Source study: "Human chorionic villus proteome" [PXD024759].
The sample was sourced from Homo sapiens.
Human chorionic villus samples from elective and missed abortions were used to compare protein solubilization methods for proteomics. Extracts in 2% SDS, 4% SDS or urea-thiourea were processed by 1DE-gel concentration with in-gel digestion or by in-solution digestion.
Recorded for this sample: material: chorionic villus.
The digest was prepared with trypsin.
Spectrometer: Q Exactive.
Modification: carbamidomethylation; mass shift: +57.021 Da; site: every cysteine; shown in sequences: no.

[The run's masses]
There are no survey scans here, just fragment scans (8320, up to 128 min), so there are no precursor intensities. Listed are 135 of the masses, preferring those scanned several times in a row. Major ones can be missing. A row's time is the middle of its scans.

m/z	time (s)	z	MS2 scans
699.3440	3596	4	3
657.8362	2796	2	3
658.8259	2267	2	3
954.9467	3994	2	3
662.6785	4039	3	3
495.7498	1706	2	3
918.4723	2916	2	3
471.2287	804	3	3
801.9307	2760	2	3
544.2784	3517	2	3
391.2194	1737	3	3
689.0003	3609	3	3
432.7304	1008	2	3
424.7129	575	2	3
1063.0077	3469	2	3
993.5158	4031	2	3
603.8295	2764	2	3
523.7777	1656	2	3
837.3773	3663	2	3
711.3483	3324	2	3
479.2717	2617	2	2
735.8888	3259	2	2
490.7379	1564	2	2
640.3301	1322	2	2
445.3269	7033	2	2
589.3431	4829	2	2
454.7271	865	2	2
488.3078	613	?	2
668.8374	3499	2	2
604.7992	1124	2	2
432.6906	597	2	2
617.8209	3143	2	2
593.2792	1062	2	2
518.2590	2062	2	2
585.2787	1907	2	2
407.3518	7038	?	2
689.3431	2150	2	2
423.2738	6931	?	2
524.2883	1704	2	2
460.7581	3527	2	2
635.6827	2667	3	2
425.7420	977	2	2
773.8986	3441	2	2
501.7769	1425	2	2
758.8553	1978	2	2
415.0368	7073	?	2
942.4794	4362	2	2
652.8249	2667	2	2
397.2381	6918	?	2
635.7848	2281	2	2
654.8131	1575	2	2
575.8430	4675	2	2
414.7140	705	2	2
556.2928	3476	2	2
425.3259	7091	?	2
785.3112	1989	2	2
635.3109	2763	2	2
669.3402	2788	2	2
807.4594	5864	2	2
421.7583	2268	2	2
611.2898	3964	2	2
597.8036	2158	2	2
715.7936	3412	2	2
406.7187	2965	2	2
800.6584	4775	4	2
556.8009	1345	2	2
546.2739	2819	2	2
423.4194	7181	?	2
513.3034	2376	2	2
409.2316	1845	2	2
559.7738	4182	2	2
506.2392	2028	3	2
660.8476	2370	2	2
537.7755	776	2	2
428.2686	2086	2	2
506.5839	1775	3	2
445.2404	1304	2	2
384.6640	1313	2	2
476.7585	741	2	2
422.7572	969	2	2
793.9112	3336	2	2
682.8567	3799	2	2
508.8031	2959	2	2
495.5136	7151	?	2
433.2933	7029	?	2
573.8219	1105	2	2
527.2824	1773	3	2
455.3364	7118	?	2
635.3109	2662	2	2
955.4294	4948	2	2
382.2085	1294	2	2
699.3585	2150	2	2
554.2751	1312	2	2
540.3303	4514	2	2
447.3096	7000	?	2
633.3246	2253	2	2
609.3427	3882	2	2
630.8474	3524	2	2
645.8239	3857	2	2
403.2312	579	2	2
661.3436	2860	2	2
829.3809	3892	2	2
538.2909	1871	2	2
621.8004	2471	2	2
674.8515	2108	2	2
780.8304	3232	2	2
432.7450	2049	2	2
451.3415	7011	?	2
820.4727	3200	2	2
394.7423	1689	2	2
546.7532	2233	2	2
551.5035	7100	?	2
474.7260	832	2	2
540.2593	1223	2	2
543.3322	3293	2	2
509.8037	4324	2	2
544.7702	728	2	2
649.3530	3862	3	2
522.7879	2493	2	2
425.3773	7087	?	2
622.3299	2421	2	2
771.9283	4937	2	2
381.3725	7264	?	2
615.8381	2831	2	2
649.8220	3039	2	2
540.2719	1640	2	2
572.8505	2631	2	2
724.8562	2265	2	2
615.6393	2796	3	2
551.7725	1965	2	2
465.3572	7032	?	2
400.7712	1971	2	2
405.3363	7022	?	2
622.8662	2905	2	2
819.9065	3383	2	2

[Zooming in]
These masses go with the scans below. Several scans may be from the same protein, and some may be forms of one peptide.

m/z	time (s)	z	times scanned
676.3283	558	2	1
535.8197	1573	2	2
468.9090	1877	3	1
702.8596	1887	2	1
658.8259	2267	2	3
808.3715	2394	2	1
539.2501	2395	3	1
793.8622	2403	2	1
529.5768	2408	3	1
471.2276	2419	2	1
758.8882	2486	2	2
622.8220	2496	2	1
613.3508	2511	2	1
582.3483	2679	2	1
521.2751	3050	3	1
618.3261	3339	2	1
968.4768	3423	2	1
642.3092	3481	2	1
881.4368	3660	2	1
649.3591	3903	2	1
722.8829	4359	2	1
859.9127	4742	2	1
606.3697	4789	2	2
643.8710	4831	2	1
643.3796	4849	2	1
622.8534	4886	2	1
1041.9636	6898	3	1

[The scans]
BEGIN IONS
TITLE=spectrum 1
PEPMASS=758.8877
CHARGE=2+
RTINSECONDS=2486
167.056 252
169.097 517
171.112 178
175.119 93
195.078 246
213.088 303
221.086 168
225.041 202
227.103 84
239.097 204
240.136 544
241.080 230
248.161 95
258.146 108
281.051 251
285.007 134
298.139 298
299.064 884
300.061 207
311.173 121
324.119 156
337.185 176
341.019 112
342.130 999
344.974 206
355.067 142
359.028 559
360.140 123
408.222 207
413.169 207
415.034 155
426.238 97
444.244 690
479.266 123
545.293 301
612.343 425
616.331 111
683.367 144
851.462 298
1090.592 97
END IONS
Sequence: VALNQEVM[Oxidation]APEATK
Confidence: strong
Peaks accounted for:
* 545.293 = y5+
* 171.112 = b2+
* 616.331 = y6+
* 248.161 = y2+

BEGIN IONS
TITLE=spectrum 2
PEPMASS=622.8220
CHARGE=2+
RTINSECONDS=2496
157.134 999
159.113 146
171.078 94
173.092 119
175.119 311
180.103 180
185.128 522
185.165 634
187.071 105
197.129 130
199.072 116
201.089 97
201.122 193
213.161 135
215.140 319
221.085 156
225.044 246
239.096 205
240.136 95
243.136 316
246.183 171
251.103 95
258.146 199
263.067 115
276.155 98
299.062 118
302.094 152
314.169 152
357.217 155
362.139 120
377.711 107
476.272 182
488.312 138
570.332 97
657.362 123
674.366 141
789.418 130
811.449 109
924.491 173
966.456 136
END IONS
Sequence: not identified

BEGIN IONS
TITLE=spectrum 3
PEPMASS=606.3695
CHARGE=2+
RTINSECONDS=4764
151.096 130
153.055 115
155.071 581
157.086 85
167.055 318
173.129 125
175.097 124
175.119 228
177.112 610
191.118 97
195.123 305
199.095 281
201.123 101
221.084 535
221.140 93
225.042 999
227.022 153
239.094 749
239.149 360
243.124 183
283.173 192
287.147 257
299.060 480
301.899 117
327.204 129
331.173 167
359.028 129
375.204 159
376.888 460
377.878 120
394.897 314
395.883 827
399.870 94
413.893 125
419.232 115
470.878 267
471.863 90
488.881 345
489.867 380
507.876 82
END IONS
Sequence: not identified

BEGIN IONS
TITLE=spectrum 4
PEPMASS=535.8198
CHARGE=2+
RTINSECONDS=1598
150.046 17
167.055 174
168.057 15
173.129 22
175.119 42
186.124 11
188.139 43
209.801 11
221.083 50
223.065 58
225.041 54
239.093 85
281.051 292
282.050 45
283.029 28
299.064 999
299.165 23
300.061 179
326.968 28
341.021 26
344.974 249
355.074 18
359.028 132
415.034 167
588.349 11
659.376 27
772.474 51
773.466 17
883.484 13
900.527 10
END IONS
Sequence: GLAAVLENKR
Confidence: strong
Peaks accounted for:
* 175.119 = y1+
* 659.376 = y5+
* 883.484 = y8-NH3+
* 900.527 = y8+

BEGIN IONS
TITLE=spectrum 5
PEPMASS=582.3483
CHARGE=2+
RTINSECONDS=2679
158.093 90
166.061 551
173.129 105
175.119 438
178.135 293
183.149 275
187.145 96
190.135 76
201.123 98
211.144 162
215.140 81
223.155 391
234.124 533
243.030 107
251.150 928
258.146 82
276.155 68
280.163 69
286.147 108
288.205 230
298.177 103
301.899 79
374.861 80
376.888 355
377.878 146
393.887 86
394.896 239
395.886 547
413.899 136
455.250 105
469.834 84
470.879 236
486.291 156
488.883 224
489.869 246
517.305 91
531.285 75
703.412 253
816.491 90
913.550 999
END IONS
Sequence: LHPISVTLQR
Confidence: very strong
Peaks accounted for:
* 913.550 = y8+
* 251.150 = b2+
* 175.119 = y1+
* 223.155 = a2+
* 703.412 = y6+
* 486.291 = b9-H2O++
* 286.147 = y2-NH3+
* 298.177 = PIS internal
* 517.305 = y4+
* 158.093 = y1-NH3+
* 816.491 = y7+
* 280.163 = PIS-H2O internal

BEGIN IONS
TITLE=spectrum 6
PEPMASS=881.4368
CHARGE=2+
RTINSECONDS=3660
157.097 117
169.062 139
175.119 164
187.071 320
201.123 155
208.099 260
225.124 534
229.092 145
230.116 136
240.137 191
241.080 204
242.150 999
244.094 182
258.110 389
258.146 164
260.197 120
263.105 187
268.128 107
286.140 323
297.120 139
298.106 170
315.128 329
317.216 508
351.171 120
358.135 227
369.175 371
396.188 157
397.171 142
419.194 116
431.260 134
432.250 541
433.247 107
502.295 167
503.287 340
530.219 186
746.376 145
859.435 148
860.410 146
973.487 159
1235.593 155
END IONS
Sequence: unknown

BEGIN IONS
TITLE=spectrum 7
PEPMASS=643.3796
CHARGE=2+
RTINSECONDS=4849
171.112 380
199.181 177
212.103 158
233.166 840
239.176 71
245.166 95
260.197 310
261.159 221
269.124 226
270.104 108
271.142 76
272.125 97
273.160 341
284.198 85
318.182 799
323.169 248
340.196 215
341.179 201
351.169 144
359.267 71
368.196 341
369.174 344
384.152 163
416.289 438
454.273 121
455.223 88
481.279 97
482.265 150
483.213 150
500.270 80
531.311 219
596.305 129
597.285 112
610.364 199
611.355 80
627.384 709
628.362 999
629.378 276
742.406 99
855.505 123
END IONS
Sequence: GLFIIDPNGVIK
Confidence: very strong
Peaks accounted for:
* 318.182 = b3+
* 627.384 = y6+
* 416.289 = y4+
* 171.112 = b2+
* 368.196 = PNGV internal
* 260.197 = y2+
* 269.124 = PNG internal
* 610.364 = y6-NH3+
* 384.152 = DPNG internal
* 855.505 = y8+
* 742.406 = y7+
* 481.279 = PNGVI internal
* 271.142 = NGV internal
* 359.267 = y3+

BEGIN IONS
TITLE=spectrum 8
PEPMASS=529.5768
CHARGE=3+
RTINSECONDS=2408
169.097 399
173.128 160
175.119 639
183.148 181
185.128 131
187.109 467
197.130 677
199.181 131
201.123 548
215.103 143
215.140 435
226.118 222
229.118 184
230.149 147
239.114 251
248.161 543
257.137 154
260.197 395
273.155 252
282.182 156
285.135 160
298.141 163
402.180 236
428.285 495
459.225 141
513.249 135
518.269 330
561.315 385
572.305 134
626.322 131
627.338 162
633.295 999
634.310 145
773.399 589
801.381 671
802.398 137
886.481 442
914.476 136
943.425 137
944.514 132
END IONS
Sequence: EIYTHFTCATDTK
Confidence: weak
Peaks accounted for:
* 248.161 = y2+
* 215.140 = a2+
* 230.149 = y2-H2O+
* 943.425 = y8+

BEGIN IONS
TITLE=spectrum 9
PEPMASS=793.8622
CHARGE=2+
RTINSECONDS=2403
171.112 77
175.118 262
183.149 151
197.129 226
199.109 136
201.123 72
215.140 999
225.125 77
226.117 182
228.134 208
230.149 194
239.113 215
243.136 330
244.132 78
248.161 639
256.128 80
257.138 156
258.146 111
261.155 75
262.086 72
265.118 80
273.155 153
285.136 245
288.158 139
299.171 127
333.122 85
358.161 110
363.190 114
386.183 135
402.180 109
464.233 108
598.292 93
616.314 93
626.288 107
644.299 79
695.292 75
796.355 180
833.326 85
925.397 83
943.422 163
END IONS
Sequence: EIYTHFTCATDTK
Confidence: very strong
Peaks accounted for:
* 215.140 = a2+
* 248.161 = y2+
* 243.136 = b2+
* 285.136 = HF internal
* 239.113 = TH internal
* 230.149 = y2-H2O+
* 796.355 = y7+
* 943.422 = y8+
* 386.183 = THF internal
* 363.190 = y3+
* 402.180 = YTH internal
* 464.233 = y4+
* 626.288 = b5-H2O+
* 616.314 = a5+
* 333.122 = TCA internal
* 925.397 = y8-H2O+
* 265.118 = YT internal
* 644.299 = b5+
* 225.125 = b2-H2O+
* 695.292 = y6+
* 262.086 = TC internal

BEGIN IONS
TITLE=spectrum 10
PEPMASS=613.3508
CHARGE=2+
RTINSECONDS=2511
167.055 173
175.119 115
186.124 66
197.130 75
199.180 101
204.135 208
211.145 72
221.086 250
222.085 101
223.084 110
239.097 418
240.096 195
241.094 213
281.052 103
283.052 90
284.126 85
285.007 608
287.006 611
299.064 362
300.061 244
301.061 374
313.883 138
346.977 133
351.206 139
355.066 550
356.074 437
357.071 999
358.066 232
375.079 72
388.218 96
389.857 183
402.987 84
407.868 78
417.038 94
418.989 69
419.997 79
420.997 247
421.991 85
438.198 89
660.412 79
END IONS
Sequence: KPGPGEPLVFGK
Confidence: strong
Peaks accounted for:
* 204.135 = y2+
* 351.206 = y3+
* 660.412 = y6+
* 186.124 = y2-H2O+

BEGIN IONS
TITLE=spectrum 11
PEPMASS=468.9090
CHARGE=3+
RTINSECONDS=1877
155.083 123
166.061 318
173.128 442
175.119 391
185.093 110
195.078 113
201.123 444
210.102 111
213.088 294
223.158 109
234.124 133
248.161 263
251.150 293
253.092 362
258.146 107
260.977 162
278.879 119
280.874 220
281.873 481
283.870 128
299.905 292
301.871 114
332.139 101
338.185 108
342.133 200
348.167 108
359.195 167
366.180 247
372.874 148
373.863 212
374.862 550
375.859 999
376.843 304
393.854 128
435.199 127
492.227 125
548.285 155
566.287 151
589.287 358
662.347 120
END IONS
Sequence: IHDLSLHPDETK
Confidence: very strong
Peaks accounted for:
* 589.287 = y5+
* 251.150 = b2+
* 248.161 = y2+
* 366.180 = b3+
* 342.133 = PDE internal
* 359.195 = y3-H2O+
* 548.285 = b5-H2O+
* 566.287 = b5+
* 492.227 = y4+
* 223.158 = a2+
* 348.167 = b3-H2O+
* 338.185 = a3+

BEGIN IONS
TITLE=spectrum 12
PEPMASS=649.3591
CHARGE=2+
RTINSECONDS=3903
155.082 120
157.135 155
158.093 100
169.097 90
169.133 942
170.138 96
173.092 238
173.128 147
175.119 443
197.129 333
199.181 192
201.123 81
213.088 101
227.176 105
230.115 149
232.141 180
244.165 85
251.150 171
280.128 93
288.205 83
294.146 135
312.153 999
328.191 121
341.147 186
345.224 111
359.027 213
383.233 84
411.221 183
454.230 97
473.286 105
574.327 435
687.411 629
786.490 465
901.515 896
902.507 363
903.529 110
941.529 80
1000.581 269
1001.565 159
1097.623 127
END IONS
Sequence: EAPVDVLTQIGR
Confidence: very strong
Peaks accounted for:
* 312.153 = PVD internal
* 169.133 = PV-CO internal
* 901.515 = y8+
* 687.411 = y6+
* 786.490 = y7+
* 175.119 = y1+
* 574.327 = y5+
* 197.129 = PV internal
* 1000.581 = y9+
* 173.092 = a2+
* 411.221 = PVDV internal
* 232.141 = y2+
* 230.115 = TQ internal
* 1097.623 = y10+
* 345.224 = y3+
* 473.286 = y4+
* 158.093 = y1-NH3+
* 170.138 = PV-CO internal isotope
* 280.128 = b3-H2O+
* 169.097 = AP internal

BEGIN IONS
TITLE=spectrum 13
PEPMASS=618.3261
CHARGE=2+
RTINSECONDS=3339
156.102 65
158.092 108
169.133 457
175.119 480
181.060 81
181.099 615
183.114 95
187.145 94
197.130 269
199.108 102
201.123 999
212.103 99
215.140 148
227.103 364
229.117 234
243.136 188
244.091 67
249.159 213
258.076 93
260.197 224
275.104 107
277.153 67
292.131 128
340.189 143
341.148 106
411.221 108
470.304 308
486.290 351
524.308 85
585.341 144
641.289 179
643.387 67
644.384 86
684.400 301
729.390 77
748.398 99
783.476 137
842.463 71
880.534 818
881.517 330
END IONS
Sequence: YQPVVDLVM[Oxidation]R
Confidence: strong
Peaks accounted for:
* 175.119 = y1+
* 684.400 = y6-CH4SO+
* 783.476 = y7-CH4SO+
* 292.131 = b2+
* 158.092 = y1-NH3+
* 275.104 = b2-NH3+
* 748.398 = y6+

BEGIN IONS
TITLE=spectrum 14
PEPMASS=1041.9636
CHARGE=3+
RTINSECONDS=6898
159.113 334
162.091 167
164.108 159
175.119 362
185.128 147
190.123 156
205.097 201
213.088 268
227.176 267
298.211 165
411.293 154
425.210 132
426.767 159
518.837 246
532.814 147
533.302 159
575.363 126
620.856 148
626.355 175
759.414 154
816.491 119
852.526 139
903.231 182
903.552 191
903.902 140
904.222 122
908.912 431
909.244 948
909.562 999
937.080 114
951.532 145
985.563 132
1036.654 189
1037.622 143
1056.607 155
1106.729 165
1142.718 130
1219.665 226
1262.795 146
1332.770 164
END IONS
Sequence: SVPDPSTRALLLLALLILYALLSRLTGSR via the M+1 peak
Confidence: weak
Peaks accounted for:
* 175.119 = y1+
* 159.113 = a2+
* 1219.665 = y11-NH3+
* 1106.729 = y20++
* 298.211 = ALL internal
* 1332.770 = y12-NH3+
* 533.302 = y5+
* 1056.607 = y10-NH3+
* 759.414 = y7-NH3+
* 985.563 = y9-NH3+
* 937.080 = y17++

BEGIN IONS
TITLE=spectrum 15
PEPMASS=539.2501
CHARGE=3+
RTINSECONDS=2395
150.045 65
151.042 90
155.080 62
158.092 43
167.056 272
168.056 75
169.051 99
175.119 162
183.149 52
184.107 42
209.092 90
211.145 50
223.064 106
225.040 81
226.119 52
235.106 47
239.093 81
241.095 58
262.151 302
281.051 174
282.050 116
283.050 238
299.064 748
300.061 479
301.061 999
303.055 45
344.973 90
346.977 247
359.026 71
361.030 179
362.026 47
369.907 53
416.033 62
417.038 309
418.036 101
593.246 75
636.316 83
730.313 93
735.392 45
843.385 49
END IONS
Sequence: ASFPGPSELHSEDSR
Confidence: strong
Peaks accounted for:
* 262.151 = y2+
* 175.119 = y1+
* 730.313 = y6+
* 593.246 = y5+
* 843.385 = y7+
* 158.092 = y1-NH3+

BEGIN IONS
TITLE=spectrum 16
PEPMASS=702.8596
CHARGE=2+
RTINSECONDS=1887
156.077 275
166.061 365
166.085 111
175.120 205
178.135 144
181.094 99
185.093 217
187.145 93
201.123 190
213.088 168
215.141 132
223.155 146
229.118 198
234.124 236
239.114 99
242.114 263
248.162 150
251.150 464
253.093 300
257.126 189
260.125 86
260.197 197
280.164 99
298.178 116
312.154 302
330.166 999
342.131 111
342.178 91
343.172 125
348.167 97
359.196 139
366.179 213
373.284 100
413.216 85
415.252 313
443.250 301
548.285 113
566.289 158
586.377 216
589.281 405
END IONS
Same neutral mass as scan 11, at another charge and at about the same time. Shared peaks include scan 11's b2+, b3+, b5+, y2+ and y5+.
Sequence: IHDLSLHPDETK
Confidence: strong
Peaks accounted for:
* 251.150 = b2+
* 589.281 = y5+
* 366.179 = b3+
* 566.289 = b5+
* 248.162 = y2+
* 223.155 = a2+
* 359.196 = y3-H2O+
* 548.285 = b5-H2O+
* 342.131 = PDE internal
* 348.167 = b3-H2O+

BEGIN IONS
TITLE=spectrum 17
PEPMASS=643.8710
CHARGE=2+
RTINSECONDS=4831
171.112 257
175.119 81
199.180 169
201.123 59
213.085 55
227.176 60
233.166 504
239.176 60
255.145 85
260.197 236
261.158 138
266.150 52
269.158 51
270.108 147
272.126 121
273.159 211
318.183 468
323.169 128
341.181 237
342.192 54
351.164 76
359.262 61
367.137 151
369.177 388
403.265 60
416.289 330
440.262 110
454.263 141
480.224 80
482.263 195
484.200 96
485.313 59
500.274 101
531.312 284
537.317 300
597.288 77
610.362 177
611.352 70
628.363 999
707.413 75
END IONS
Compared with scan 7, this peptide measures about 0.98 Da heavier. Shared peaks include that scan's b2+, b3+, y2+, y3+ and y4+. Moved by the same mass: that scan's y6+ to 628.363.
Sequence: GLFIIDPN[Deamidated]GVIK
Confidence: very strong
Peaks accounted for:
* 628.363 = y6+
* 318.183 = b3+
* 369.177 = PN[Deamidated]GV internal
* 416.289 = y4+
* 531.312 = y5+
* 171.112 = b2+
* 260.197 = y2+
* 270.108 = PN[Deamidated]G internal
* 611.352 = y6-NH3+
* 359.262 = y3+

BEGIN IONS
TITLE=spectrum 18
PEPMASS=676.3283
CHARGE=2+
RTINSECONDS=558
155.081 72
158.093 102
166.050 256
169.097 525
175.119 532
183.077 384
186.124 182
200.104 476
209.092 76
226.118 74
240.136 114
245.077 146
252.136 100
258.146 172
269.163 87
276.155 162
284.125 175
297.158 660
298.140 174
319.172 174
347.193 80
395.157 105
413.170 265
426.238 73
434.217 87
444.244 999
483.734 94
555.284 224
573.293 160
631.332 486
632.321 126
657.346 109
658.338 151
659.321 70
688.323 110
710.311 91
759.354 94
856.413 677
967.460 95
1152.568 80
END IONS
Sequence: AQPAQPADEPAEK
Confidence: very strong
Peaks accounted for:
* 444.244 = y4+
* 856.413 = y8+
* 297.158 = b3+
* 169.097 = PA internal
* 200.104 = b2+
* 183.077 = b2-NH3+
* 413.170 = PADE internal
* 555.284 = y5-H2O+
* 284.125 = PAD internal
* 298.140 = EPA internal
* 258.146 = y2-H2O+
* 276.155 = y2+
* 573.293 = y5+
* 245.077 = DE internal
* 688.323 = y6+
* 967.460 = y9-NH3+
* 759.354 = y7+
* 483.734 = y9-H2O++
* 269.163 = a3+
* 1152.568 = y11+
* 347.193 = y3+
* 226.118 = QP internal
* 426.238 = y4-H2O+

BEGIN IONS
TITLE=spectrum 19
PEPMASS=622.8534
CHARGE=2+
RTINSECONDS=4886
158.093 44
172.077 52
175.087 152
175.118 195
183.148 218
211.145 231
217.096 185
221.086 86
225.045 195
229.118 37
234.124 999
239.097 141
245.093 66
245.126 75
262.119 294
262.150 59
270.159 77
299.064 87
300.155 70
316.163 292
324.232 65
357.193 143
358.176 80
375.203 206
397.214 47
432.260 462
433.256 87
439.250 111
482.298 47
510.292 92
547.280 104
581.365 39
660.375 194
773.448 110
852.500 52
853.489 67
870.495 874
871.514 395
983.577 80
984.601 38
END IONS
Sequence: NFLPLLDAVSR
Confidence: very strong
Peaks accounted for:
* 234.124 = a2+
* 870.495 = y8+
* 432.260 = y4+
* 262.119 = b2+
* 211.145 = LP internal
* 183.148 = LP-CO internal
* 375.203 = b3+
* 175.118 = y1+
* 660.375 = y6+
* 357.193 = b3-H2O+
* 439.250 = PLLD internal
* 773.448 = y7+
* 547.280 = y5+
* 510.292 = PLLDA internal
* 983.577 = y9+
* 358.176 = b3-NH3+
* 245.126 = y2-NH3+
* 300.155 = LDA internal
* 853.489 = y8-NH3+
* 245.093 = b2-NH3+
* 262.150 = y2+
* 852.500 = y8-H2O+
* 158.093 = y1-NH3+
* 229.118 = LD internal

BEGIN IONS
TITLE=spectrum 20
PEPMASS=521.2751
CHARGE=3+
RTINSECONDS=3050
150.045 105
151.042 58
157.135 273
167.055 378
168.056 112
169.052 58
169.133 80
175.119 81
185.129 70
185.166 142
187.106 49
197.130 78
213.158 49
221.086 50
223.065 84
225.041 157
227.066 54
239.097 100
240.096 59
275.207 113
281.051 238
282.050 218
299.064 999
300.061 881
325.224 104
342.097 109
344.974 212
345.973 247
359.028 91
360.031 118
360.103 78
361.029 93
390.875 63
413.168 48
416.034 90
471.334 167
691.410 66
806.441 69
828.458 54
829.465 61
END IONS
Sequence: ALEDDVIDGYPVKK
Confidence: strong
Peaks accounted for:
* 157.135 = a2+
* 471.334 = y4+
* 275.207 = y2+
* 185.129 = b2+
* 806.441 = y7+
* 691.410 = y6+

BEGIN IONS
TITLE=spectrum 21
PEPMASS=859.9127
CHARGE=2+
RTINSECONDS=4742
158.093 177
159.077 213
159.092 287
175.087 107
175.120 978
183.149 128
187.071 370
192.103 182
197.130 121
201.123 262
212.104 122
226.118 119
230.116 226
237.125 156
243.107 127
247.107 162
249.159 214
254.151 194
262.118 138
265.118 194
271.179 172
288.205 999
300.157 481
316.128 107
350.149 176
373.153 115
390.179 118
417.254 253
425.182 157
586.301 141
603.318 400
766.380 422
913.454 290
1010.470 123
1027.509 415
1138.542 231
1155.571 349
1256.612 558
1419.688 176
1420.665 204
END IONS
Sequence: ADIYTQNFYWELR
Confidence: very strong
Peaks accounted for:
* 288.205 = y2+
* 175.120 = y1+
* 1256.612 = y9+
* 300.157 = b3+
* 766.380 = y5+
* 1027.509 = y7+
* 603.318 = y4+
* 187.071 = b2+
* 1155.571 = y8+
* 913.454 = y6+
* 159.092 = imm. W
* 417.254 = y3+
* 1138.542 = y8-NH3+
* 230.116 = TQ internal
* 159.077 = a2+
* 265.118 = YT internal
* 158.093 = y1-NH3+
* 350.149 = YW internal
* 1419.688 = y10+
* 271.179 = y2-NH3+
* 247.107 = YT-H2O internal
* 425.182 = NFY internal
* 237.125 = YT-CO internal
* 586.301 = y4-NH3+
* 262.118 = NF internal
* 243.107 = QN internal
* 1010.470 = y7-NH3+
* 212.104 = TQ-H2O internal
* 390.179 = QNF internal

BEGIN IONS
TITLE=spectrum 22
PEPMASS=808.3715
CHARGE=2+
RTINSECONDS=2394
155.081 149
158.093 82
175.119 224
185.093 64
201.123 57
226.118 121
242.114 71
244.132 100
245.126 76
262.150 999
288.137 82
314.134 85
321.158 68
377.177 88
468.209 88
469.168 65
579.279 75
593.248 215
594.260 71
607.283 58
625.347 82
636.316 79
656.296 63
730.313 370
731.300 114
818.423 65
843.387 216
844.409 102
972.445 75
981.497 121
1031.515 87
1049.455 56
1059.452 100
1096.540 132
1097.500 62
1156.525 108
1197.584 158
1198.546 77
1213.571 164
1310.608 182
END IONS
The same neutral mass as scan 15, in a different charge state and at about the same time. The peaks in common include scan 15's y1+, y2+, y5+, y6+ and y7+.
Sequence: ASFPGPSELHSEDSR
Confidence: very strong
Peaks accounted for:
* 262.150 = y2+
* 730.313 = y6+
* 175.119 = y1+
* 843.387 = y7+
* 593.248 = y5+
* 1310.608 = y12+
* 155.081 = PG internal
* 1156.525 = y10+
* 1059.452 = y9+
* 468.209 = PGPSE internal
* 377.177 = y3+
* 314.134 = PSE internal
* 158.093 = y1-NH3+
* 288.137 = b3-H2O+
* 245.126 = y2-NH3+
* 972.445 = y8+
* 242.114 = GPS internal
* 469.168 = HSED internal
* 185.093 = PS internal
* 607.283 = y11++

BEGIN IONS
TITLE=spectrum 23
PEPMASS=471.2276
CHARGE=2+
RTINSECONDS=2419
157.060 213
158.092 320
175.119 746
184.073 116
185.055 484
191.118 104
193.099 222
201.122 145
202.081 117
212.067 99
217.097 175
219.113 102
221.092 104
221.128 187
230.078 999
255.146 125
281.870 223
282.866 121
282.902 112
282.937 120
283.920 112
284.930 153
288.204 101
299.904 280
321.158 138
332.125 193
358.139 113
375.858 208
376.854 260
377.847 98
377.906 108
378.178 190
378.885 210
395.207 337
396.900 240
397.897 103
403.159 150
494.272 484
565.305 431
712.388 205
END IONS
Sequence: N[Deamidated]NFAVGYR
Confidence: moderate
Lower-ranked matches: NN[Deamidated]FAVGYR (very weak)
Localization is not certain.
Fragments explained for the first candidate:
* 230.078 = b2+
* 175.119 = y1+
* 494.272 = y4+
* 565.305 = y5+
* 395.207 = y3+
* 158.092 = y1-NH3+
* 193.099 = GY-CO internal
* 712.388 = y6+
* 378.178 = y3-NH3+
* 321.158 = y2-NH3+
* 202.081 = a2+
* 221.092 = GY internal
* 191.118 = FA-CO internal
* 219.113 = FA internal
* 212.067 = b2-H2O+

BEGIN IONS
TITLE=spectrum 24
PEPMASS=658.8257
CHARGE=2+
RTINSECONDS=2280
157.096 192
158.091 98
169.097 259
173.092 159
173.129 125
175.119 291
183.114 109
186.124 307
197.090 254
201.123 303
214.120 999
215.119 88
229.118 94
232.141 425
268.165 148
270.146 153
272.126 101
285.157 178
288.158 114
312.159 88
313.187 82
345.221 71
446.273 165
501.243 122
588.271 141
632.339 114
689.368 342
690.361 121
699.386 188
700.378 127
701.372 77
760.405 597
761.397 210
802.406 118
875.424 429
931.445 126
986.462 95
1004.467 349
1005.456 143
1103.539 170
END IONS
Sequence: VNVEDAGGETLGR
Confidence: very strong
Peaks accounted for:
* 214.120 = b2+
* 760.405 = y8+
* 875.424 = y9+
* 232.141 = y2+
* 1004.467 = y10+
* 689.368 = y7+
* 186.124 = a2+
* 201.123 = VE-CO internal
* 175.119 = y1+
* 197.090 = b2-NH3+
* 1103.539 = y11+
* 446.273 = y4+
* 632.339 = y6+
* 158.091 = y1-NH3+
* 986.462 = y10-H2O+
* 229.118 = VE internal
* 313.187 = b3+
* 345.221 = y3+
Probably co-isolated: GVQVETISPGDGR [z=2] - b2+ 157.096, b3+ 285.157, y5+ 501.243, y6+ 588.271, y8+ 802.406, y9+ 931.445

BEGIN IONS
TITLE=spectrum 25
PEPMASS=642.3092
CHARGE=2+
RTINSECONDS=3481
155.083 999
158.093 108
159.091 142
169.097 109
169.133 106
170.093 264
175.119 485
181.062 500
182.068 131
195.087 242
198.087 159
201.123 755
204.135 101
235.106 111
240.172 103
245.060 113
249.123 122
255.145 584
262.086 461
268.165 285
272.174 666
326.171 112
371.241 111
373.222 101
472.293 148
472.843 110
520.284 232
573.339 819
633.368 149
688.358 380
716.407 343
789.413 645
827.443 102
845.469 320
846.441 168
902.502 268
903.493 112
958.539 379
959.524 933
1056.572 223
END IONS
Sequence: NM[Oxidation]LEM[Oxidation]IFTPR
Confidence: very strong
Peaks accounted for:
* 272.174 = y2+
* 255.145 = y2-NH3+
* 175.119 = y1+
* 262.086 = b2+
* 958.539 = y8-CH4SO+
* 716.407 = y6-CH4SO+
* 520.284 = y4+
* 198.087 = b2-CH4SO+
* 633.368 = y5+
* 245.060 = b2-NH3+
* 158.093 = y1-NH3+
* 373.222 = y3+
Probably co-isolated: DIPGLTDTTVPR [z=2] - b3+ 326.171, y3+ 371.241, y5+ 573.339, y7+ 789.413, y8+ 902.502, y9+ 959.524, y10+ 1056.572

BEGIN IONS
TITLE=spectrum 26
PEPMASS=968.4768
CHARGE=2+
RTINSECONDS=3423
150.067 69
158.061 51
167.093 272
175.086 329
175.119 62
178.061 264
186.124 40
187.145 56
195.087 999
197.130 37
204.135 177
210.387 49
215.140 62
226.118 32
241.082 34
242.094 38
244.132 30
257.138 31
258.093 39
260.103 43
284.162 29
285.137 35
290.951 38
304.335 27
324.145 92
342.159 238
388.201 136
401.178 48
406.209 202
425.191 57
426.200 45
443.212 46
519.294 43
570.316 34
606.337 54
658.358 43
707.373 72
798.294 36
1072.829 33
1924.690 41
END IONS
Sequence: GHFTEEDKATITSLW[Oxidation]GK
Confidence: weak
Peaks accounted for:
* 195.087 = b2+
* 167.093 = a2+
* 342.159 = b3+
* 406.209 = y3+
* 204.135 = y2+
* 388.201 = y3-H2O+
* 324.145 = b3-H2O+
* 707.373 = y6+
* 215.140 = TI internal
* 425.191 = b4-H2O+
* 187.145 = TI-CO internal
* 443.212 = b4+
* 519.294 = y4+
* 260.103 = W[Oxidation]G internal
* 186.124 = y2-H2O+
* 197.130 = TI-H2O internal
* 798.294 = b7-H2O+
* 285.137 = HF internal
* 257.138 = HF-CO internal
* 244.132 = DK internal

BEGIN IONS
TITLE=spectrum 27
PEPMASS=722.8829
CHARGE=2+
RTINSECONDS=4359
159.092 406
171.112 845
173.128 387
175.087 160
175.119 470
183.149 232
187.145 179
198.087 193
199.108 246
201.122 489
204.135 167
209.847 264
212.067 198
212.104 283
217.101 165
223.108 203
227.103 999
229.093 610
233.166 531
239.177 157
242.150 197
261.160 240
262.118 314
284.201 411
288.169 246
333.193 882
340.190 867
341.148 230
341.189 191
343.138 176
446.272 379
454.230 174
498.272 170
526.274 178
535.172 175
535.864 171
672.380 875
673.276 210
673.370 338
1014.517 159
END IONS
Sequence: GIIFNNNPELWK
Confidence: very strong
Peaks accounted for:
* 333.193 = y2+
* 672.380 = y5+
* 340.190 = PEL internal
* 171.112 = b2+
* 284.201 = b3+
* 159.092 = imm. W
* 446.272 = y3+
* 341.148 = NPE internal
* 526.274 = PELW internal
* 343.138 = NNN internal
* 454.230 = NPEL internal
* 1014.517 = y8+

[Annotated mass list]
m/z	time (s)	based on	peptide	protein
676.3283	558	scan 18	AQPAQPADEPAEK	PSMA1
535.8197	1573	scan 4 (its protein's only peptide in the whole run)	GLAAVLENKR	GGT2P (or a close relative) (rests on one peptide)
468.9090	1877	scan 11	IHDLSLHPDETK	CYP19A1
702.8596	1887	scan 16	IHDLSLHPDETK	CYP19A1
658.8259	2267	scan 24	VNVEDAGGETLGR	HBG2 (or a close relative)
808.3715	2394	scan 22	ASFPGPSELHSEDSR	GDF15
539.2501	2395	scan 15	ASFPGPSELHSEDSR	GDF15
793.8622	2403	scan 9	EIYTHFTCATDTK	GNAI1 (or a close relative)
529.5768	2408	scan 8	EIYTHFTCATDTK (uncertain)	GNAI1 (or a close relative), if the peptide is right
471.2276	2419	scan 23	N[Deamidated]NFAVGYR (site uncertain)	VDAC2
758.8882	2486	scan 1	VALNQEVM[Oxidation]APEATK	CYP11A1
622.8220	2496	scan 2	unlabelled	-
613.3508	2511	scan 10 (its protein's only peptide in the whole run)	KPGPGEPLVFGK	BCAT2 (rests on one peptide)
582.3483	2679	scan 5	LHPISVTLQR	CYP11A1
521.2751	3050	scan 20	ALEDDVIDGYPVKK	CYP19A1
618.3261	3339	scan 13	YQPVVDLVM[Oxidation]R	CYP19A1
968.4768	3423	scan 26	GHFTEEDKATITSLW[Oxidation]GK (only a guess)	HBG2 (or a close relative), if the peptide is right
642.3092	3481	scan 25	NM[Oxidation]LEM[Oxidation]IFTPR	CYP19A1
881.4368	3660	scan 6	unlabelled	-
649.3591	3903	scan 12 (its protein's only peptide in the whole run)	EAPVDVLTQIGR	TMEM109 (rests on one peptide)
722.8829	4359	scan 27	GIIFNNNPELWK	CYP19A1
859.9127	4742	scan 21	ADIYTQNFYWELR	CYP11A1
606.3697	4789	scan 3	likely an ethoxylated polymer, in a series with steps of C2H4O	-
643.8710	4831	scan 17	GLFIIDPN[Deamidated]GVIK	PRDX3
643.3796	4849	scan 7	GLFIIDPNGVIK	PRDX3
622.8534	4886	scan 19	NFLPLLDAVSR	CYP11A1
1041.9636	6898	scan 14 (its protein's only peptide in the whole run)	SVPDPSTRALLLLALLILYALLSRLTGSR via the M+1 peak (uncertain)	TMEM109, if the peptide is right (rests on one peptide)

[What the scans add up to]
- Scans 1, 5, 19 and 21: 4 peptides of Cholesterol side-chain cleavage enzyme, mitochondrial (CYP11A1, P05108). These scans cover residues 152-176, 277-289 and 387-396 of its 521 residues.
- Scans 11, 13, 16, 20, 25 and 27: 5 peptides of Aromatase (CYP19A1, P11511). These scans cover residues 131-142, 366-375, 377-390 and 474-495 of its 503 residues.